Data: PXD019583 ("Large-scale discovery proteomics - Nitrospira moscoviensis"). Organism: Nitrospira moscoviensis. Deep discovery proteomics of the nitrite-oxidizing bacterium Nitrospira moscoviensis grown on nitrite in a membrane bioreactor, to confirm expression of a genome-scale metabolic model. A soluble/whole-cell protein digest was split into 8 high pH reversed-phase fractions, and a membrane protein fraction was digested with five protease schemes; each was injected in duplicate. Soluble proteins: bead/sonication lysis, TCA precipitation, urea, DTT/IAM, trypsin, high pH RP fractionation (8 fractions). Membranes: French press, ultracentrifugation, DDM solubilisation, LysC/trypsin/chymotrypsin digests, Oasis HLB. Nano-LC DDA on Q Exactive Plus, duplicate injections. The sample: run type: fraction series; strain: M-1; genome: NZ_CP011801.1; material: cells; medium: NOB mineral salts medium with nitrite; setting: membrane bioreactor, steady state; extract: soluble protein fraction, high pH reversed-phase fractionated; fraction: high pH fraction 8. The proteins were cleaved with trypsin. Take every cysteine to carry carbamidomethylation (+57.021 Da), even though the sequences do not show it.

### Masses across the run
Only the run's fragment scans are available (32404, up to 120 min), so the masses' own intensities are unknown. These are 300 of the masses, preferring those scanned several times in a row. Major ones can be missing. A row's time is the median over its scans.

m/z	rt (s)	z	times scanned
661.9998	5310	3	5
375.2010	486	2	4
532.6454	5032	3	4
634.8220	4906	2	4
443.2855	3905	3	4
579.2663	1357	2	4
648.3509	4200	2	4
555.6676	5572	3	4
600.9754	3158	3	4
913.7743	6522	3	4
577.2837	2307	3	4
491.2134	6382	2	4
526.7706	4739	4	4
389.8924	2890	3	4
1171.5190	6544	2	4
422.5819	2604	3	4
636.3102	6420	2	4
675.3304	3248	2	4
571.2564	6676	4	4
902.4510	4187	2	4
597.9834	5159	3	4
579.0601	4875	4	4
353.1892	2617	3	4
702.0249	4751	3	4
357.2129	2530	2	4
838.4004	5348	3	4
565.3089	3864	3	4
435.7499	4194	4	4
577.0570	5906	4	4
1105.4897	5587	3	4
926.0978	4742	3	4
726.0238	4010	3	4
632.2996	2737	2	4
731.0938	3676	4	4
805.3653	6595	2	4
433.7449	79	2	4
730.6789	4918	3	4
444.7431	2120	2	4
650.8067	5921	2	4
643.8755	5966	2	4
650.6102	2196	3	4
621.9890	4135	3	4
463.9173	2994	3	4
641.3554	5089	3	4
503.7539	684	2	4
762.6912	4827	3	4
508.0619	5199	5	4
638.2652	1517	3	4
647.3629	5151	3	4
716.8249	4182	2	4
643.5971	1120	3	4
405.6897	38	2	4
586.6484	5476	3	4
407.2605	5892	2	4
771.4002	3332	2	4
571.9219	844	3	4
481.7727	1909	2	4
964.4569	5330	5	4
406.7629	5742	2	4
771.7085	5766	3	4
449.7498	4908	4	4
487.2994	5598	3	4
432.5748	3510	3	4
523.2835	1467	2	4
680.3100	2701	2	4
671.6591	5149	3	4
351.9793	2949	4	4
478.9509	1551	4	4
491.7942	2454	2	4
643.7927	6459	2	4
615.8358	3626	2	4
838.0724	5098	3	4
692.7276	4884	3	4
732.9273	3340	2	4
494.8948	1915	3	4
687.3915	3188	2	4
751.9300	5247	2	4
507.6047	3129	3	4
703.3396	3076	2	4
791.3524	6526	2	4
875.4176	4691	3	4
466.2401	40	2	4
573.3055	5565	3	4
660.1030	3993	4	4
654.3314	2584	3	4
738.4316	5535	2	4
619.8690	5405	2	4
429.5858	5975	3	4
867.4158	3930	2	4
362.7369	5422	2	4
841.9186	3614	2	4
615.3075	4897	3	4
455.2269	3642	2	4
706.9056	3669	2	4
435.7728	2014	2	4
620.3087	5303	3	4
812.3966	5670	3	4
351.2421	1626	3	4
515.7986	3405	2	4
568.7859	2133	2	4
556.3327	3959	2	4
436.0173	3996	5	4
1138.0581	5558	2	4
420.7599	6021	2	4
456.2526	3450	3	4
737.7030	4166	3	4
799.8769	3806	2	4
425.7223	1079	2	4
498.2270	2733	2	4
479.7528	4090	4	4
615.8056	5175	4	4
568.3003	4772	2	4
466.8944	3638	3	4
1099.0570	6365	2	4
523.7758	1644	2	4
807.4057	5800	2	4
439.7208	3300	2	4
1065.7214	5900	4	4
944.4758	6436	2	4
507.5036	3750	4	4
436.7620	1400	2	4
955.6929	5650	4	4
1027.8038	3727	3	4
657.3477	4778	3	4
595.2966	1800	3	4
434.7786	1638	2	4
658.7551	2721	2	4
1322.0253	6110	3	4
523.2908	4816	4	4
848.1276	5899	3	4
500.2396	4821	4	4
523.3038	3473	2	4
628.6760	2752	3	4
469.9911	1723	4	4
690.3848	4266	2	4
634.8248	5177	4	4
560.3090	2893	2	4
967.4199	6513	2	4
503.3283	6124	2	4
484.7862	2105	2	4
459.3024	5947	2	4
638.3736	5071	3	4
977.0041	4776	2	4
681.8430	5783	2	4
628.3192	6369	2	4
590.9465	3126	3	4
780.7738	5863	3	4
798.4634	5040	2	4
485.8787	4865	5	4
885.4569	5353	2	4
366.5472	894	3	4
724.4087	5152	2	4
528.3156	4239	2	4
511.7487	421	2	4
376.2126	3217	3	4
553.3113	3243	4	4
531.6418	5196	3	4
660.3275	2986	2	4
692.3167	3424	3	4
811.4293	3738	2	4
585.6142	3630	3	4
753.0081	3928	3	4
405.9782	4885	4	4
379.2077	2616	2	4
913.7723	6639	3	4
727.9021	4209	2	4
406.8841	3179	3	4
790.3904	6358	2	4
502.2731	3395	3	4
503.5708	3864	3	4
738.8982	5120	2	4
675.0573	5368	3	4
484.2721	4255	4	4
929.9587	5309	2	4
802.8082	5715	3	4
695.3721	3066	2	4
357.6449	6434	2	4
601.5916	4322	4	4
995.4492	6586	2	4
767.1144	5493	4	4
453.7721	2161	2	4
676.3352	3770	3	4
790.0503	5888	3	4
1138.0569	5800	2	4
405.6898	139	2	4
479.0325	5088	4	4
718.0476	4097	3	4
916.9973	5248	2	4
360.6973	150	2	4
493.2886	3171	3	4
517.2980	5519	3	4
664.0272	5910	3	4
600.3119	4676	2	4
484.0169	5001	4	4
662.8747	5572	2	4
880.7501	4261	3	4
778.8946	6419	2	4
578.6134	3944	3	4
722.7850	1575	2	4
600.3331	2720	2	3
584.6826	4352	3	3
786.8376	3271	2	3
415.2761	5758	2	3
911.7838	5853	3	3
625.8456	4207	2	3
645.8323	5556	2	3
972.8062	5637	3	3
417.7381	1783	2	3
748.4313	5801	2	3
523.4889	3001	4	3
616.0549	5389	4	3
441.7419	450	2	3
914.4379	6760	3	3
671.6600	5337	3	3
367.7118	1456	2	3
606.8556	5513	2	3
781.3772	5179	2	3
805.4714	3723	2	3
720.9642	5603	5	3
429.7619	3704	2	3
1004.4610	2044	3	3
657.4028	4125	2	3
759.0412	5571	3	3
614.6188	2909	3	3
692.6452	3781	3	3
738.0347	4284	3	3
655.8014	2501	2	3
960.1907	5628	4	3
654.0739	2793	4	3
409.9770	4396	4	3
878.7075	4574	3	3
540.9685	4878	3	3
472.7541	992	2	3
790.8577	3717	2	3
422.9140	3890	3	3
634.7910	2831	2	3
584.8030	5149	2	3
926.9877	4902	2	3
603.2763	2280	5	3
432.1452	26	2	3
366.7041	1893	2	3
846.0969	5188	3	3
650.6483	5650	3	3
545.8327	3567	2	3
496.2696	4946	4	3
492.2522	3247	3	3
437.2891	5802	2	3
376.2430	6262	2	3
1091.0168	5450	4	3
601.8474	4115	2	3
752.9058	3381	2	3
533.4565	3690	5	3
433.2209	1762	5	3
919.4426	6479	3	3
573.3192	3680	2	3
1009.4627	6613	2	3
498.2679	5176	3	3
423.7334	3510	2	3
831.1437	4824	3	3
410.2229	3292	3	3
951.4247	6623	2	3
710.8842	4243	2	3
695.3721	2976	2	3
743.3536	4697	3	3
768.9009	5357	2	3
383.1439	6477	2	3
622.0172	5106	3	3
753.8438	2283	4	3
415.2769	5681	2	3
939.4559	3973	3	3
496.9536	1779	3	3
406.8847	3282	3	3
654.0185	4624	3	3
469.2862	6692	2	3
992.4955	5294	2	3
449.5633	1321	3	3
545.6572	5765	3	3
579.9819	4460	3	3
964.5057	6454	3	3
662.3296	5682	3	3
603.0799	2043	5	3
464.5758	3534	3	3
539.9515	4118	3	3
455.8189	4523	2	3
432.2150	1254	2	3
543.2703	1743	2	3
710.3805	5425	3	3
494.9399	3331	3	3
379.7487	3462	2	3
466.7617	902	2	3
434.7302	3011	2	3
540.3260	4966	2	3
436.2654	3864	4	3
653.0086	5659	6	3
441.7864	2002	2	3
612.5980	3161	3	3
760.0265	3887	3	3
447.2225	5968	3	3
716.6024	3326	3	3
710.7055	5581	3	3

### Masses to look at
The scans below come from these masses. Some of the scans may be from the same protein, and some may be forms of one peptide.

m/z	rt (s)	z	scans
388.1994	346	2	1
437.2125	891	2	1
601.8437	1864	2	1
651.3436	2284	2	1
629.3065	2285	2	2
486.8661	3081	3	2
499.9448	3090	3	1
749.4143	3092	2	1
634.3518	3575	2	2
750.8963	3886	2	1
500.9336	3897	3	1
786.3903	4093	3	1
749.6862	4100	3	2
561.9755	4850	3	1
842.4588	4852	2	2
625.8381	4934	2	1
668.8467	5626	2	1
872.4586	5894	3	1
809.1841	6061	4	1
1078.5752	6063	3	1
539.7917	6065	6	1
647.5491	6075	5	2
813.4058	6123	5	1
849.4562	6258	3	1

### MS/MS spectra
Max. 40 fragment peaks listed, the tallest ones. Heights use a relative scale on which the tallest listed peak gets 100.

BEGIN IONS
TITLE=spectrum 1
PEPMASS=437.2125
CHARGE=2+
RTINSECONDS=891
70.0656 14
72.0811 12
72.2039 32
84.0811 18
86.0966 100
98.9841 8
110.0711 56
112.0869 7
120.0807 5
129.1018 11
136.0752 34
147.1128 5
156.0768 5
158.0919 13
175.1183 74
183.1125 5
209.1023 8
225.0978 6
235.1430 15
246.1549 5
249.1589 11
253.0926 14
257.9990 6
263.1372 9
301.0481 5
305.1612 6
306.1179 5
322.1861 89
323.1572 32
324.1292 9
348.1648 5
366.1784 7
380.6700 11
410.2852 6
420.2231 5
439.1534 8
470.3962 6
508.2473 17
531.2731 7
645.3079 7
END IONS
Proposed sequence: LDHADFR
Reliability: 99%
From: Pentapeptide repeat protein (NITMOv2_3836, A0A0K2GGY8)
Peaks accounted for:
- imm(L/I), 86.0966
- y2, 322.1861
- y1, 175.1183
- imm(H), 110.0711
- y5^2+, 323.1572
- y4, 508.2473
- internal-DH, 253.0926
- y1-NH3, 158.0919
- y6^2+, 380.6700
- internal-DHA, 324.1292
- internal-DHAD, 439.1534
- internal-HA, 209.1023
- imm(R-NH3), 112.0869
- y5, 645.3079
- b3, 366.1784
- y2-NH3, 305.1612
- internal-DH-CO, 225.0978
- b3-H2O, 348.1648
- imm(F), 120.0807

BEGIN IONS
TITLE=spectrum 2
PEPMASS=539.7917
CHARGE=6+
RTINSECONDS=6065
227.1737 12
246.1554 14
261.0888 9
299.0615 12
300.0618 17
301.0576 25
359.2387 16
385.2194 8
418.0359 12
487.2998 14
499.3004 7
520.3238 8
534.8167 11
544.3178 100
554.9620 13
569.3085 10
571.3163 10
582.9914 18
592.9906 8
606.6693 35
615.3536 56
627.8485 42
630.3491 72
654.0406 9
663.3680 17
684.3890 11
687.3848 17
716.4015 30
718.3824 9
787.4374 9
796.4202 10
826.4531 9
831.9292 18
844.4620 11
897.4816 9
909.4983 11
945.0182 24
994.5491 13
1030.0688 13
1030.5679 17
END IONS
Proposed sequence: ILGVHIVGAHAADLIHEAAVAMEAGATAGQLAR
Reliability: 99%
From: Dihydrolipoyl dehydrogenase (lpd, A0A0K2GBB3)
Peaks accounted for:
- y5, 544.3178
- b19^3+, 630.3491
- y6, 615.3536
- b13^2+, 627.8485
- b18^3+, 606.6693
- y7, 716.4015
- b19^2+, 945.0182
- b17^3+, 582.9914
- b21^2+ 13C, 1030.5679
- b20^3+, 663.3680
- y3, 359.2387
- y2, 246.1554
- y4, 487.2998
- b20^2+, 994.5491
- b21^2+, 1030.0688
- b2, 227.1737
- b14^2+, 684.3890
- b18^2+, 909.4983
- b11^2+, 534.8167
- y9, 844.4620
- internal-ME, 261.0888
- y9-H2O, 826.4531
- y8, 787.4374
- y8-H2O^2+, 385.2194
- b5, 520.3238
- b10^2+, 499.3004

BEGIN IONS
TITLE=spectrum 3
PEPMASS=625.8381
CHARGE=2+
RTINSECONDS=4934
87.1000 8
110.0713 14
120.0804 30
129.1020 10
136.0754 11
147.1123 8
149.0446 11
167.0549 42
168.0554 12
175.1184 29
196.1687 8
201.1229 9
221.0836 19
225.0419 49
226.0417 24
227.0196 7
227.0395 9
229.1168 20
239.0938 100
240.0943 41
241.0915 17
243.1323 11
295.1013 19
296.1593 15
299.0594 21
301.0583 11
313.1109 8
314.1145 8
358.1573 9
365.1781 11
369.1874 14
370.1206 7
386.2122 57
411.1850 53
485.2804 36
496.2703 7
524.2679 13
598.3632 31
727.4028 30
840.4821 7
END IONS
Proposed sequence: [Gln->pyro-Glu]-QALDLEIVPNR
Reliability: 99%
From: Dihydrolipoyl dehydrogenase (lpd, A0A0K2GBB3)
Peaks accounted for:
- y3, 386.2122
- b4, 411.1850
- y4, 485.2804
- y5, 598.3632
- y6, 727.4028
- y1, 175.1184
- b3, 296.1593
- y3-NH3, 369.1874
- b5, 524.2679
- internal-DLE, 358.1573
- a5, 496.2703
- y7, 840.4821

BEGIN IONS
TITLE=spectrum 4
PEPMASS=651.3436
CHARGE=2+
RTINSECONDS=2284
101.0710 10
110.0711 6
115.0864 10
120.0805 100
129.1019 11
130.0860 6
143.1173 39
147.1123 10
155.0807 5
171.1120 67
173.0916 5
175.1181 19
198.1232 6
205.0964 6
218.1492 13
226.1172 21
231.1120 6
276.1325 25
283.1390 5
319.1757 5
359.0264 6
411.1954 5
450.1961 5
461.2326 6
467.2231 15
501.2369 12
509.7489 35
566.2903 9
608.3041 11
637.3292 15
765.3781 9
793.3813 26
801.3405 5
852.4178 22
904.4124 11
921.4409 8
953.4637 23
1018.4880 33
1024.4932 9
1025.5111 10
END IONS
Proposed sequence: AVLPQGQFNEAK
Reliability: 99%
From: Pentapeptide repeat protein (NITMOv2_3836, A0A0K2GGY8)
Peaks accounted for:
- imm(F), 120.0805
- b2, 171.1120
- a2, 143.1173
- y9^2+, 509.7489
- y9, 1018.4880
- y7, 793.3813
- internal-PQ, 226.1172
- y2, 218.1492
- y9-NH3^2+, 501.2369
- y8-NH3, 904.4124
- y1-H2O, 129.1019
- y5, 608.3041
- imm(Q), 101.0710
- y1, 147.1123
- y10^2+, 566.2903
- y8, 921.4409
- y4, 461.2326
- internal-PQ-CO, 198.1232
- y1-NH3, 130.0860
- internal-PQG, 283.1390
- internal-PQGQ, 411.1954
Likely also present: AGFATSQAVYER, 2+, precursor 650.32. Ions: y1 175.1181, b3 276.1325, y3 467.2231, y5 637.3292, y7 852.4178, y8 953.4637

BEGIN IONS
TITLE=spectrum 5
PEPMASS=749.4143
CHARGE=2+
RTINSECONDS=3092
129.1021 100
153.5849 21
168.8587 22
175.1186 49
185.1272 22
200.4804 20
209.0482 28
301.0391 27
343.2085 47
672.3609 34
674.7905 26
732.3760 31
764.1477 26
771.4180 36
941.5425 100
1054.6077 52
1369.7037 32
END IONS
Proposed sequence: KADELGLVLSEPAR
Reliability: 90%
From: Dihydrolipoyl dehydrogenase (lpd, A0A0K2GBB3)
Peaks accounted for:
- y9, 941.5425
- y10, 1054.6077
- y1, 175.1186
- y3, 343.2085
- y6, 672.3609

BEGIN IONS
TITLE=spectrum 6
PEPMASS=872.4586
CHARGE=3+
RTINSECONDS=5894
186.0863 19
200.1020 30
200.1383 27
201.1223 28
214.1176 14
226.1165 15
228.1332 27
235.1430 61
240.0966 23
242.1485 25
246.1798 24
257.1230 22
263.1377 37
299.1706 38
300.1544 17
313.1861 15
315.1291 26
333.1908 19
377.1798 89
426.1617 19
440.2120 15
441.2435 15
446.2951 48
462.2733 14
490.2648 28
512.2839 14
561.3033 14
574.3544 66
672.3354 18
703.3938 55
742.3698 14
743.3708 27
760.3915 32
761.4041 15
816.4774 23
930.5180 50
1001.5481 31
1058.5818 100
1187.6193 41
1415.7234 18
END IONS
Proposed sequence: YVNLAGAALQQADLEGANLEGASLVK
Reliability: 99%
From: Pentapeptide repeat protein (NITMOv2_3836, A0A0K2GGY8)
Peaks accounted for:
- y11, 1058.5818
- b3, 377.1798
- y6, 574.3544
- a2, 235.1430
- y7, 703.3938
- y9, 930.5180
- y4, 446.2951
- y12, 1187.6193
- internal-NLA, 299.1706
- b2, 263.1377
- b8, 760.3915
- b10, 1001.5481
- internal-QA, 200.1020
- internal-SL, 201.1223
- b4, 490.2648
- b8-NH3, 743.3708
- internal-NL, 228.1332
- internal-NL-CO, 200.1383
- internal-QAD, 315.1291
- internal-LQ, 242.1485
- y2, 246.1798
- y8, 816.4774
- internal-QQ, 257.1230
- internal-AN, 186.0863
- y14, 1415.7234
- b7-NH3, 672.3354
- internal-ADL, 300.1544
- internal-ALQ, 313.1861
- internal-ALQQ, 441.2435
- internal-VN, 214.1176
- b5, 561.3033

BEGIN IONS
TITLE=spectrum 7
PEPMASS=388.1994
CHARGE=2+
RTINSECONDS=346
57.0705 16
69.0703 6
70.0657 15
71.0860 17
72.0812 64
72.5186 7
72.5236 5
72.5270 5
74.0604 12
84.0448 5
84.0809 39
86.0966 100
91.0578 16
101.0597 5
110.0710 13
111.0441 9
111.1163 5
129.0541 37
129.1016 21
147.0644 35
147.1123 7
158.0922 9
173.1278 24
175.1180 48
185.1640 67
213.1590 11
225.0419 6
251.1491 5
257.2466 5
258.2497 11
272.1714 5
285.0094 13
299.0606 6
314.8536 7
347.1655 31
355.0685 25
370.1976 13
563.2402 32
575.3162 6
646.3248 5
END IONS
Proposed sequence: VITDGDR
Reliability: 85%
From: Dihydrolipoyl dehydrogenase (lpd, A0A0K2GBB3)
Peaks accounted for:
- imm(L/I), 86.0966
- a2, 185.1640
- imm(V), 72.0812
- y1, 175.1180
- y5, 563.2402
- y3, 347.1655
- imm(T), 74.0604
- b2, 213.1590
- y1-NH3, 158.0922

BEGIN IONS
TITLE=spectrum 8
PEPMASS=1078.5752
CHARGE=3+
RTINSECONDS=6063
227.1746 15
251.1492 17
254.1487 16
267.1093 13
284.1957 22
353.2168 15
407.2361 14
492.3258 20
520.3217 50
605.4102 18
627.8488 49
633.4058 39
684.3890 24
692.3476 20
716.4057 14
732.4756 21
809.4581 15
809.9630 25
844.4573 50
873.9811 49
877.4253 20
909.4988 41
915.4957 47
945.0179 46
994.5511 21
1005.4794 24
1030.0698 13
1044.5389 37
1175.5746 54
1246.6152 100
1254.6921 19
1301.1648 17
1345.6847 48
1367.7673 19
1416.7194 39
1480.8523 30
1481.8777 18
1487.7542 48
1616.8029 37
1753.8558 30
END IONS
Same neutral mass as scan 2, at another charge and at about the same time. Recurring here: scan 2's b13^2+, b14^2+, b18^2+, b19^2+, b20^2+, b21^2+, y7 and y9.
Proposed sequence: ILGVHIVGAHAADLIHEAAVAMEAGATAGQLAR
Reliability: 99%
From: Dihydrolipoyl dehydrogenase (lpd, A0A0K2GBB3)
Peaks accounted for:
- y13, 1246.6152
- y12, 1175.5746
- b5, 520.3217
- y9, 844.4573
- b17^2+, 873.9811
- b13^2+, 627.8488
- y16, 1487.7542
- y14, 1345.6847
- y10, 915.4957
- b19^2+, 945.0179
- b18^2+, 909.4988
- b6, 633.4058
- y15, 1416.7194
- y11, 1044.5389
- y17, 1616.8029
- y18, 1753.8558
- b15, 1480.8523
- b16^2+ 13C, 809.9630
- b14^2+, 684.3890
- b3, 284.1957
- b7, 732.4756
- b20^2+, 994.5511
- a5, 492.3258
- y18^2+, 877.4253
- b13, 1254.6921
- b14, 1367.7673
- a6, 605.4102
- y27^2+, 1301.1648
- internal-HI, 251.1492
- b2, 227.1746
- b16^2+, 809.4581
- y7, 716.4057
- internal-LGVH, 407.2361
- internal-HE, 267.1093
- b21^2+, 1030.0698

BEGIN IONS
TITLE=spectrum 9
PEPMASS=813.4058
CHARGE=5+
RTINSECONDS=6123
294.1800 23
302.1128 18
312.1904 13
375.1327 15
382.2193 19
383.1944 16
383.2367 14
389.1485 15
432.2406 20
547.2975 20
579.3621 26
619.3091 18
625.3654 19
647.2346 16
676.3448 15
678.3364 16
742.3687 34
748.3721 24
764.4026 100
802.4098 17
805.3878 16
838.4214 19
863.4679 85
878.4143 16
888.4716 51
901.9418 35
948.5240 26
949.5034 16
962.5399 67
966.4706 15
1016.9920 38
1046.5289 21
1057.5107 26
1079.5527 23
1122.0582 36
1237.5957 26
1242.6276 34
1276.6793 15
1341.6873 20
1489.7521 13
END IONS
Proposed sequence: RPQPGIDVVCDLEEPLPLTEGAADFVYMSHVIEHVK via the M+2 peak
Reliability: 90%
From: Uncharacterized protein (NITMOv2_3515, A0A0K2GH28)
Peaks accounted for:
- b7, 764.4026
- b8, 863.4679
- b9, 962.5399
- y18^2+, 1016.9920
- y20^2+, 1122.0582
- y16^2+, 901.9418
- y10, 1242.6276
- b11, 1237.5957
- y8, 948.5240
- y20^3+, 748.3721
- internal-PLT-H2O, 294.1800
- y9, 1079.5527
- y11, 1341.6873
- b8^2+, 432.2406
- y5, 625.3654
- b3, 382.2193
- b11^2+, 619.3091
- y13^2+, 802.4098
- y18^3+, 678.3364
- internal-PGID, 383.1944
- y17^2+, 966.4706
- internal-CDL, 389.1485
- internal-VCD, 375.1327
- y3, 383.2367
- internal-PLT, 312.1904

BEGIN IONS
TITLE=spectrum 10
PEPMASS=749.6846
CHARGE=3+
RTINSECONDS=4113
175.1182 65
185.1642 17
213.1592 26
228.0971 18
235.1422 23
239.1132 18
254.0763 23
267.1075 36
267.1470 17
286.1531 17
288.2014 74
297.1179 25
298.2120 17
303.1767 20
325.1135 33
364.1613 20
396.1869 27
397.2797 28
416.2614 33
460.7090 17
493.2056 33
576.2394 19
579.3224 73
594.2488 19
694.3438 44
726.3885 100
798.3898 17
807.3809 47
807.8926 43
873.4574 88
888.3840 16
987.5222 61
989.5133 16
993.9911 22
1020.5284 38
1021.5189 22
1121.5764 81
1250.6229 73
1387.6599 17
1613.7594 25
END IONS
Proposed sequence: no reliable match

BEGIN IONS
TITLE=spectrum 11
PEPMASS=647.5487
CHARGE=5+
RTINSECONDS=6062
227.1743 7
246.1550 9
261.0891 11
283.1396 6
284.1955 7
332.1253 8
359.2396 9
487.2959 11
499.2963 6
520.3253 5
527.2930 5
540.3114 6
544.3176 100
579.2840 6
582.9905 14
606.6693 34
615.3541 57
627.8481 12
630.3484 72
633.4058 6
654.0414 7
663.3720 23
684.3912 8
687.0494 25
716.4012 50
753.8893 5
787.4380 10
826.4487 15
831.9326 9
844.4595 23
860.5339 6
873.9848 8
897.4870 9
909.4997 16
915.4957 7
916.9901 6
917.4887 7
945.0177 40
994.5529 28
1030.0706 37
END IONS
Same neutral mass as scan 2, at another charge and at about the same time. The peaks in common include that scan's y2, y3, y4, y5, y6, y7, y8 and y9.
Proposed sequence: ILGVHIVGAHAADLIHEAAVAMEAGATAGQLAR
Reliability: 99%
From: Dihydrolipoyl dehydrogenase (lpd, A0A0K2GBB3)
Peaks accounted for:
- y5, 544.3176
- b19^3+, 630.3484
- y6, 615.3541
- y7, 716.4012
- b19^2+, 945.0177
- b21^2+, 1030.0706
- b18^3+, 606.6693
- b20^2+, 994.5529
- b21^3+, 687.0494
- b20^3+, 663.3720
- y9, 844.4595
- b18^2+, 909.4997
- y9-H2O, 826.4487
- b17^3+, 582.9905
- b13^2+, 627.8481
- y4, 487.2959
- internal-ME, 261.0891
- y8, 787.4380
- y3, 359.2396
- y2, 246.1550
- b14^2+, 684.3912
- internal-AME, 332.1253
- b17^2+, 873.9848
- b2, 227.1743
- y10, 915.4957
- b3, 284.1955
- b6, 633.4058
- b10^2+, 499.2963
- b9, 860.5339
- y12-H2O^2+, 579.2840
- b5, 520.3253
- y5-NH3, 527.2930

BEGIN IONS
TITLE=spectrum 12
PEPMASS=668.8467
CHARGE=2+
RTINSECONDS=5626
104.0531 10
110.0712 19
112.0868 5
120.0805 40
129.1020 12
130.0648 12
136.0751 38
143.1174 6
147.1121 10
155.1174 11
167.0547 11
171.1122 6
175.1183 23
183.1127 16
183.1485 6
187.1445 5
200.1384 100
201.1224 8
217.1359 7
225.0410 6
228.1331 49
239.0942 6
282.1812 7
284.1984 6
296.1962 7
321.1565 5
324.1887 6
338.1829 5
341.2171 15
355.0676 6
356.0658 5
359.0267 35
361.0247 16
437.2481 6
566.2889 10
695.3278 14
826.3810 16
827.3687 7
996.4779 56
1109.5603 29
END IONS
Proposed sequence: NLIGLMEEVYR
Reliability: 99%
From: Uncharacterized protein (NITMOv2_3515, A0A0K2GH28)
Peaks accounted for:
- a2, 200.1384
- y8, 996.4779
- b2, 228.1331
- imm(Y), 136.0751
- y9, 1109.5603
- y1, 175.1183
- b3, 341.2171
- y5, 695.3278
- y4, 566.2889
- imm(M), 104.0531
- y3, 437.2481
- internal-IG-CO, 143.1174
- internal-IG, 171.1122
- b3-NH3, 324.1887
- imm(R-NH3), 112.0868
- y2, 338.1829
- y2-NH3, 321.1565

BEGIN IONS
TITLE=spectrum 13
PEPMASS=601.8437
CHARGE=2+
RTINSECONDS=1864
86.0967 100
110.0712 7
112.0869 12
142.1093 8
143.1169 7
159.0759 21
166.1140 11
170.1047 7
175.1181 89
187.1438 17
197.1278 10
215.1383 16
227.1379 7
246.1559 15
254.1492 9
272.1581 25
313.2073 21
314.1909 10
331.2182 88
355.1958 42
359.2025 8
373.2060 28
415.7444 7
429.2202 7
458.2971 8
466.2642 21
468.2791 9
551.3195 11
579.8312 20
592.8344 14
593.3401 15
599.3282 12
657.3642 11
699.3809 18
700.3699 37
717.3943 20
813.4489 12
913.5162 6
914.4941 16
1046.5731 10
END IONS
Proposed sequence: TGLTITAVDRR
Reliability: 99%
From: Dihydrolipoyl dehydrogenase (lpd, A0A0K2GBB3)
Peaks accounted for:
- imm(L/I), 86.0967
- y1, 175.1181
- y2, 331.2182
- b4-H2O, 355.1958
- y6-NH3, 700.3699
- b4, 373.2060
- b3, 272.1581
- b2, 159.0759
- y2-H2O, 313.2073
- y8^2+, 466.2642
- y6, 717.3943
- y6-H2O, 699.3809
- internal-LT-CO, 187.1438
- y8-NH3, 914.4941
- internal-LT, 215.1383
- precursor-H2O^2+ 13C, 593.3401
- precursor-H2O^2+, 592.8344
- imm(R-NH3), 112.0869
- y5-NH3, 599.3282
- y7-NH3, 813.4489
- y10^2+, 551.3195
- internal-LT-H2O, 197.1278
- y2-NH3, 314.1909
- b3-H2O, 254.1492
- b5-H2O, 468.2791
- y6^2+, 359.2025
- y7^2+, 415.7444
- y3-NH3, 429.2202
- y8-H2O, 913.5162

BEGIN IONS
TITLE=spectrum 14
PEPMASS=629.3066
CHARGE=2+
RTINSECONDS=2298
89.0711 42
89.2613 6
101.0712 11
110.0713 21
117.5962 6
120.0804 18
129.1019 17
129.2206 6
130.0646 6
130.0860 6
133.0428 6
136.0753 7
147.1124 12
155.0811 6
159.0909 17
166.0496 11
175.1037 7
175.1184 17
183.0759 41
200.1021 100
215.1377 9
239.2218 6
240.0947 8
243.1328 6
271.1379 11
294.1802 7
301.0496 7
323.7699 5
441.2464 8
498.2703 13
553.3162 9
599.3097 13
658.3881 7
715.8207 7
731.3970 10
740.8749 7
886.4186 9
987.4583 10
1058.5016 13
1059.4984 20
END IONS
Proposed sequence: AQATGETTGFFK
Reliability: 99%
From: Dihydrolipoyl dehydrogenase (lpd, A0A0K2GBB3)
Peaks accounted for:
- b2, 200.1021
- b2-NH3, 183.0759
- imm(F), 120.0804
- y1-H2O, 129.1019
- y4, 498.2703
- y5, 599.3097
- y10, 1058.5016
- y1, 147.1124
- b3, 271.1379
- imm(Q), 101.0712
- y9, 987.4583
- y8, 886.4186
- y3, 441.2464
- y2, 294.1802
- y1-NH3, 130.0860

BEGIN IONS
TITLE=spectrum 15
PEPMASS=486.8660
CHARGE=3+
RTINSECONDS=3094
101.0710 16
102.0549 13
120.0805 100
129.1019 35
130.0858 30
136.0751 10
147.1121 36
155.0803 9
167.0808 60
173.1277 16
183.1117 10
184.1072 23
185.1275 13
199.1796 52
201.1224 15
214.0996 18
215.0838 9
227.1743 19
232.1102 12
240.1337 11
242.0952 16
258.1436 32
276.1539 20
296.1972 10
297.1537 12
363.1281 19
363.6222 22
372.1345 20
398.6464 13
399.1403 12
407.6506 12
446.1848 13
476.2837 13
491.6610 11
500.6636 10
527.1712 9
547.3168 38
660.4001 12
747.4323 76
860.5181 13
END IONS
Proposed sequence: none found

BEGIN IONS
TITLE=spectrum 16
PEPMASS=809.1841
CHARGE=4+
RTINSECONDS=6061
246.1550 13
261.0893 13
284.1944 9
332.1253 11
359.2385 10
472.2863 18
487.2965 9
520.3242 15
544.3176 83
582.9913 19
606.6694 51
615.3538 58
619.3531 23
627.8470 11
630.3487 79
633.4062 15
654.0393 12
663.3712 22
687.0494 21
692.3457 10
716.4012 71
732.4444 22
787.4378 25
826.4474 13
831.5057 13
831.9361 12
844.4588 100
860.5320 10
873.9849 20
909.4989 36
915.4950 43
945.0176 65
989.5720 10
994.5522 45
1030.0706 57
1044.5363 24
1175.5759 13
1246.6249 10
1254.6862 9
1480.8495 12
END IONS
Same neutral mass as scan 11, in a different charge state and at about the same time. Recurring here: that scan's y3, y4, y5, y6, y7, y8, y9 and y10.
Proposed sequence: ILGVHIVGAHAADLIHEAAVAMEAGATAGQLAR
Reliability: 99%
From: Dihydrolipoyl dehydrogenase (lpd, A0A0K2GBB3)
Peaks accounted for:
- y9, 844.4588
- y5, 544.3176
- b19^3+, 630.3487
- y7, 716.4012
- b19^2+, 945.0176
- y6, 615.3538
- b21^2+, 1030.0706
- b18^3+, 606.6694
- b20^2+, 994.5522
- y10, 915.4950
- b18^2+, 909.4989
- y8, 787.4378
- y11, 1044.5363
- b20^3+, 663.3712
- b21^3+, 687.0494
- b17^2+, 873.9849
- b17^3+, 582.9913
- b6, 633.4062
- b5, 520.3242
- internal-ME, 261.0893
- y9-H2O, 826.4474
- y2, 246.1550
- y12, 1175.5759
- b15, 1480.8495
- internal-AME, 332.1253
- b13^2+, 627.8470
- b9, 860.5320
- y13, 1246.6249
- y3, 359.2385
- b3, 284.1944
- y4, 487.2965
- b13, 1254.6862

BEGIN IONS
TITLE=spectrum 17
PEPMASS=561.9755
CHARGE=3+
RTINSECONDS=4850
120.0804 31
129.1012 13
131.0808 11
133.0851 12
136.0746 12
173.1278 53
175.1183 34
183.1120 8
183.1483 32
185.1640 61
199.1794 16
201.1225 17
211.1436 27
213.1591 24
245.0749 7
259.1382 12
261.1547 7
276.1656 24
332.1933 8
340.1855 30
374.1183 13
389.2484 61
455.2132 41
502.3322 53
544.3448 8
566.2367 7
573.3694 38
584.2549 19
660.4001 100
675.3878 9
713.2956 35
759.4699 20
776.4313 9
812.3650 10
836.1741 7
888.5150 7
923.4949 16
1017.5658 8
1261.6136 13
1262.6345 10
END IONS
Proposed sequence: VLPLEDEEVSAIITR
Reliability: 99%
From: Dihydrolipoyl dehydrogenase (lpd, A0A0K2GBB3)
Peaks accounted for:
- y6, 660.4001
- a2, 185.1640
- y3, 389.2484
- y4, 502.3322
- internal-PLED, 455.2132
- y5, 573.3694
- internal-PLEDEE, 713.2956
- y1, 175.1183
- internal-LP-CO, 183.1483
- internal-PLE, 340.1855
- internal-LP, 211.1436
- b2, 213.1591
- y2, 276.1656
- y7, 759.4699
- internal-PLEDE, 584.2549
- y11, 1261.6136
- internal-EDE, 374.1183
- y2-NH3, 259.1382
- internal-ED, 245.0749
- y8, 888.5150
Likely also present: SIFTMVLAGGK, 2+, precursor 562.31. Ions: b2 201.1225, y3 261.1547, y4 332.1933, y6 544.3448, y7 675.3878, y8 776.4313, y9 923.4949

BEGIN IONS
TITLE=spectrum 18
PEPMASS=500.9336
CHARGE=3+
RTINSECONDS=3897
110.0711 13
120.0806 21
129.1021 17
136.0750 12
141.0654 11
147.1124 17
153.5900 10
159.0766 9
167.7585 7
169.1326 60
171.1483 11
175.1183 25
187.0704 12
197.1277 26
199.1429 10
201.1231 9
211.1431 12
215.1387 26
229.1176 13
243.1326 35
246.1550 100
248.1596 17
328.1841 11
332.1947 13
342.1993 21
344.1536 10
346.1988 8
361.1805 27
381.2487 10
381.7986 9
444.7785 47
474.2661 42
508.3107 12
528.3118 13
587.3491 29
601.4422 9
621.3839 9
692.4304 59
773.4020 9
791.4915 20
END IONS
Proposed sequence: IEVVEGTGELLDAR
Reliability: 99%
From: Dihydrolipoyl dehydrogenase (lpd, A0A0K2GBB3)
Peaks accounted for:
- y2, 246.1550
- y4, 474.2661
- b2, 243.1326
- y5, 587.3491
- y3, 361.1805
- a2, 215.1387
- y1, 175.1183
- b3, 342.1993
- internal-EVV, 328.1841
- y3-NH3, 344.1536
- y7, 773.4020

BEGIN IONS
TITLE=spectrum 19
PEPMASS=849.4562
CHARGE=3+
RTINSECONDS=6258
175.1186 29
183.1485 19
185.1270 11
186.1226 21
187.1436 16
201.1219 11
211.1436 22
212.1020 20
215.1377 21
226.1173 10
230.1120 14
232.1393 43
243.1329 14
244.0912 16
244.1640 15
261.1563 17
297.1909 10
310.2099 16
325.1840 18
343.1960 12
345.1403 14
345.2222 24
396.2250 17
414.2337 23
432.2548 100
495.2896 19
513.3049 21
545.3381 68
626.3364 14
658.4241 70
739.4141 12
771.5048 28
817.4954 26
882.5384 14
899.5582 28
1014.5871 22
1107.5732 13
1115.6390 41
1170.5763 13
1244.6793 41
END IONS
Proposed sequence: AGTLAVMLSDGATIETDQLLISIGR via the M+1 peak
Reliability: 99%
From: Dihydrolipoyl dehydrogenase (lpd, A0A0K2GBB3)
Peaks accounted for:
- y4, 432.2548
- y6, 658.4241
- y5, 545.3381
- y2, 232.1393
- y10, 1115.6390
- y11, 1244.6793
- y1, 175.1186
- y8, 899.5582
- y7, 771.5048
- y3, 345.2222
- b5, 414.2337
- y9, 1014.5871
- internal-TL, 215.1377
- b6, 513.3049
- b3-H2O, 212.1020
- b6-H2O, 495.2896
- b4-H2O, 325.1840
- b5-H2O, 396.2250
- internal-TL-CO, 187.1436
- internal-DQ, 244.0912
- b3, 230.1120
- internal-TDQ, 345.1403
- y8-NH3, 882.5384
- b7-H2O, 626.3364
- internal-IE, 243.1329
- b13-H2O, 1170.5763
- b4, 343.1960
- b8-H2O, 739.4141
- internal-LA, 185.1270
- internal-LS, 201.1219

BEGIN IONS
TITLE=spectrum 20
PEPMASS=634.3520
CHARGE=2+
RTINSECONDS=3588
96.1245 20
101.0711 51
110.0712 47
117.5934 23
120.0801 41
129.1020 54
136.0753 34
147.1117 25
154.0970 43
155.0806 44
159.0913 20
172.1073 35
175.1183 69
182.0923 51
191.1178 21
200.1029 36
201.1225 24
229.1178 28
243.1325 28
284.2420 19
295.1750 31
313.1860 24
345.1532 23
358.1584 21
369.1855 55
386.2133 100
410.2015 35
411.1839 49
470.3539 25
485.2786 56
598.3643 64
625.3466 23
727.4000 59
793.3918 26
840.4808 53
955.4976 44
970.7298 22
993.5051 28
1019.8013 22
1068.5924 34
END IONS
Against scan 3, this peptide measures about 17.03 Da heavier. Recurring here: scan 3's y1, y3, y4, y5, y6 and y7. Moved by the same mass: that scan's b3 to 313.1860.
Proposed sequence: QALDLEIVPNR
Reliability: 99%
From: Dihydrolipoyl dehydrogenase (lpd, A0A0K2GBB3)
Peaks accounted for:
- y3, 386.2133
- y1, 175.1183
- y5, 598.3643
- y6, 727.4000
- y4, 485.2786
- y3-NH3, 369.1855
- y7, 840.4808
- b2-H2O, 182.0923
- a1, 101.0711
- b4-NH3, 411.1839
- b2, 200.1029
- a2, 172.1073
- b4-H2O, 410.2015
- y9, 1068.5924
- b3-H2O, 295.1750
- internal-LE, 243.1325
- internal-LD, 229.1178
- b3, 313.1860
- internal-LD-CO, 201.1225
- precursor-H2O^2+, 625.3466
- internal-DLE, 358.1584

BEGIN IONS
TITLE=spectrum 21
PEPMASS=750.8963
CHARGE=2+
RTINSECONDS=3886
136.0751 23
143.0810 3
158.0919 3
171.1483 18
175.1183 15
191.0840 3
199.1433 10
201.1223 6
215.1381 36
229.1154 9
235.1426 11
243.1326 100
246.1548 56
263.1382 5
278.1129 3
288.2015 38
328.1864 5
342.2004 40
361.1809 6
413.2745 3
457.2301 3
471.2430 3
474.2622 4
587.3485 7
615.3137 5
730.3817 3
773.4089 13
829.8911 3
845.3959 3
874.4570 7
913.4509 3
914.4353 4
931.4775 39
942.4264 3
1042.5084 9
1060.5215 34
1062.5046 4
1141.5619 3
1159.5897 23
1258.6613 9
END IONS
Same neutral mass as scan 18, at another charge and at about the same time. Recurring here: scan 18's b2, b3, y1, y2, y3, y4, y5 and y7.
Proposed sequence: IEVVEGTGELLDAR
Reliability: 99%
From: Dihydrolipoyl dehydrogenase (lpd, A0A0K2GBB3)
Peaks accounted for:
- b2, 243.1326
- y2, 246.1548
- b3, 342.2004
- y9, 931.4775
- a2, 215.1381
- y10, 1060.5215
- y11, 1159.5897
- internal-VV-CO, 171.1483
- y1, 175.1183
- y7, 773.4089
- internal-VV, 199.1433
- internal-EV, 229.1154
- y12, 1258.6613
- y10-H2O, 1042.5084
- y8, 874.4570
- y5, 587.3485
- y3, 361.1809
- internal-EV-CO, 201.1223
- internal-EVV, 328.1864
- y4, 474.2622
- b9, 914.4353
- internal-ELLD, 471.2430
- internal-EVVE, 457.2301
- y1-NH3, 158.0919

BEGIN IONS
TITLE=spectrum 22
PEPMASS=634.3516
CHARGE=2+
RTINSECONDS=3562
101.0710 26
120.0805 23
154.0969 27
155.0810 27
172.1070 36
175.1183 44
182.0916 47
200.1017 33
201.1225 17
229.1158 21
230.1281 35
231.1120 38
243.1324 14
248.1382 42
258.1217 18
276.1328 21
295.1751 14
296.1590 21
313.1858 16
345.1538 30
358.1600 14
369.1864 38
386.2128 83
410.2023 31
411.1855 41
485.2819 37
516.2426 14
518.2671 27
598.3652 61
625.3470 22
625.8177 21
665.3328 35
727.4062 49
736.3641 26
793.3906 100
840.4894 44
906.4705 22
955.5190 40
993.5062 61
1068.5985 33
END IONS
The same precursor as scan 20 and at about the same time. Shared peaks include that scan's b3, y1, y3, y4, y5, y6, y7 and y9.
Proposed sequence: QALDLEIVPNR
Reliability: 99%
From: Dihydrolipoyl dehydrogenase (lpd, A0A0K2GBB3)
Peaks accounted for:
- y3, 386.2128
- y5, 598.3652
- y6, 727.4062
- b2-H2O, 182.0916
- y7, 840.4894
- y1, 175.1183
- b4-NH3, 411.1855
- y8, 955.5190
- y3-NH3, 369.1864
- y4, 485.2819
- a2, 172.1070
- b2, 200.1017
- y9, 1068.5985
- b4-H2O, 410.2023
- a1, 101.0710
- precursor-H2O^2+, 625.3470
- internal-LD, 229.1158
- b3-NH3, 296.1590
- internal-LD-CO, 201.1225
- b3, 313.1858
- internal-DLE, 358.1600
- b3-H2O, 295.1751
- internal-LE, 243.1324
Likely also present: QFSIGAFGTAGGR, 2+, precursor 634.82. Ions: b2 276.1328, y6 518.2671, y7 665.3328, y9 793.3906, y10 906.4705, y11 993.5062

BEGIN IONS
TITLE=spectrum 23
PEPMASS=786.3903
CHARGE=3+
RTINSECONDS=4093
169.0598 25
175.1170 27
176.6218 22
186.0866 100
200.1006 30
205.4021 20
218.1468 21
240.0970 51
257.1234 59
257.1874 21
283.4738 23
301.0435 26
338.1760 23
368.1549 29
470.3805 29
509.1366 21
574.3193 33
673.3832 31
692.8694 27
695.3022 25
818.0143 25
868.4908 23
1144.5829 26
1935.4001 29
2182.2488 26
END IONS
Proposed sequence: ANAQQANFQGALFDHAVLDQAK
Reliability: 90%
From: Pentapeptide repeat protein (NITMOv2_3836, A0A0K2GGY8)
Peaks accounted for:
- b2, 186.0866
- b3, 257.1234
- b3-NH3, 240.0970
- y5, 574.3193
- y6, 673.3832
- internal-AQ, 200.1006
- b4-NH3, 368.1549
- y13^2+, 692.8694
- b2-NH3, 169.0598
- y2, 218.1468

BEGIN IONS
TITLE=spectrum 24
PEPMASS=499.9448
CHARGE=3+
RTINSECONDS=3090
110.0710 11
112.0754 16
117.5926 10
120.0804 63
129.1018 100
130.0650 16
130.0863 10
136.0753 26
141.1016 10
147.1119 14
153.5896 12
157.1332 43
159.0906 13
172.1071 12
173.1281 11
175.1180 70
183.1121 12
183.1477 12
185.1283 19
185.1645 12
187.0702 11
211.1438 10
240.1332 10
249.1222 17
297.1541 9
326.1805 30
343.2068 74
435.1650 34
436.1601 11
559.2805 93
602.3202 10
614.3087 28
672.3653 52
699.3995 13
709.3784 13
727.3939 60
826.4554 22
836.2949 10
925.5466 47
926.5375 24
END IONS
The same neutral mass as scan 5, at another charge and at about the same time. The peaks in common include that scan's y1, y3 and y6.
Proposed sequence: KADELGLVLSEPAR
Reliability: 90%
From: Dihydrolipoyl dehydrogenase (lpd, A0A0K2GBB3)
Peaks accounted for:
- y5, 559.2805
- y3, 343.2068
- y1, 175.1180
- b7, 727.3939
- y6, 672.3653
- y3-NH3, 326.1805
- b6, 614.3087
- b8, 826.4554
- a7, 699.3995
- b7-H2O, 709.3784
- y3^2+, 172.1071
- b2-NH3, 183.1121
- internal-AD, 187.0702
- b3-H2O, 297.1541

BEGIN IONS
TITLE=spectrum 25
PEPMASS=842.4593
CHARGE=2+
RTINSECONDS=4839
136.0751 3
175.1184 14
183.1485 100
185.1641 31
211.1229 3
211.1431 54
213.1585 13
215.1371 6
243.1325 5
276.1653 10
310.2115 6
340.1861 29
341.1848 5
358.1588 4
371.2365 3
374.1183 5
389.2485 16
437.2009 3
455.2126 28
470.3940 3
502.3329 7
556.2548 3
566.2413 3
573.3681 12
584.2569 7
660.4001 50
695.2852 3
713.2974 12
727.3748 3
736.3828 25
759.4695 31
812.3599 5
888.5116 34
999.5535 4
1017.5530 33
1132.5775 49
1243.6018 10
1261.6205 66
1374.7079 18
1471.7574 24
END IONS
The same neutral mass as scan 17, at another charge and at about the same time. Recurring here: that scan's y2, y3, y4, y5, y6, y7, y8 and y11.
Proposed sequence: VLPLEDEEVSAIITR
Reliability: 99%
From: Dihydrolipoyl dehydrogenase (lpd, A0A0K2GBB3)
Peaks accounted for:
- internal-LP-CO, 183.1485
- y11, 1261.6205
- internal-LP, 211.1431
- y6, 660.4001
- y10, 1132.5775
- y8, 888.5116
- y9, 1017.5530
- y7, 759.4695
- a2, 185.1641
- internal-PLE, 340.1861
- internal-PLED, 455.2126
- y13^2+, 736.3828
- y13, 1471.7574
- y12, 1374.7079
- y3, 389.2485
- y1, 175.1184
- b2, 213.1585
- internal-PLEDEE, 713.2974
- y5, 573.3681
- y11-H2O, 1243.6018
- y2, 276.1653
- internal-PLEDE, 584.2569
- y4, 502.3329
- internal-IT, 215.1371
- b3, 310.2115
- internal-EDE, 374.1183
- internal-LE, 243.1325
- internal-LED, 358.1588
- y13-H2O^2+, 727.3748
- y3-H2O, 371.2365

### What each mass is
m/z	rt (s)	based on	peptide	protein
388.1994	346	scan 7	VITDGDR	lpd
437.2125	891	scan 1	LDHADFR	Pentapeptide repeat protein (A0A0K2GGY8)
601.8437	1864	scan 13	TGLTITAVDRR	lpd
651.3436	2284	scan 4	AVLPQGQFNEAK	Pentapeptide repeat protein (A0A0K2GGY8)
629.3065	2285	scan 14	AQATGETTGFFK	lpd
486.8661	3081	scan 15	unassigned	-
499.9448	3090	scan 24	KADELGLVLSEPAR	lpd
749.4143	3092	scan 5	KADELGLVLSEPAR	lpd
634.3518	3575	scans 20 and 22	QALDLEIVPNR	lpd
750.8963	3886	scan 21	IEVVEGTGELLDAR	lpd
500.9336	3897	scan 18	IEVVEGTGELLDAR	lpd
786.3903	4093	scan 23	ANAQQANFQGALFDHAVLDQAK	Pentapeptide repeat protein (A0A0K2GGY8)
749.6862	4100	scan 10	unassigned	-
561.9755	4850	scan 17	VLPLEDEEVSAIITR	lpd
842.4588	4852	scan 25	VLPLEDEEVSAIITR	lpd
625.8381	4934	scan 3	[Gln->pyro-Glu]-QALDLEIVPNR	lpd
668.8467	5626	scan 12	NLIGLMEEVYR	Uncharacterized protein (A0A0K2GH28)
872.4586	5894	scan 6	YVNLAGAALQQADLEGANLEGASLVK	Pentapeptide repeat protein (A0A0K2GGY8)
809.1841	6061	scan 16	ILGVHIVGAHAADLIHEAAVAMEAGATAGQLAR	lpd
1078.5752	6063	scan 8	ILGVHIVGAHAADLIHEAAVAMEAGATAGQLAR	lpd
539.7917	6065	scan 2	ILGVHIVGAHAADLIHEAAVAMEAGATAGQLAR	lpd
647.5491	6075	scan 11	ILGVHIVGAHAADLIHEAAVAMEAGATAGQLAR	lpd
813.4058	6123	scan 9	RPQPGIDVVCDLEEPLPLTEGAADFVYMSHVIEHVK via the M+2 peak	Uncharacterized protein (A0A0K2GH28)
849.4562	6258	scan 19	AGTLAVMLSDGATIETDQLLISIGR via the M+1 peak	lpd

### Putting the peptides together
- Scans 1, 4, 6 and 23: 4 peptides of Pentapeptide repeat protein (NITMOv2_3836, A0A0K2GGY8). These scans cover residues 220-241, 274-299, 317-323 and 355-366 of its 468 residues.
- Scans 2, 3, 5, 7, 8, 11, 13, 14, 16, 17, 18, 19, 20, 21, 22, 24 and 25: 9 peptides of Dihydrolipoyl dehydrogenase (lpd, A0A0K2GBB3). These scans cover residues 65-78, 108-121, 166-176, 209-223, 234-269, 391-409 and 412-444 of its 477 residues.
- Scans 9 and 12: 2 peptides of Uncharacterized protein (NITMOv2_3515, A0A0K2GH28). These scans cover residues 65-111 of its 206 residues.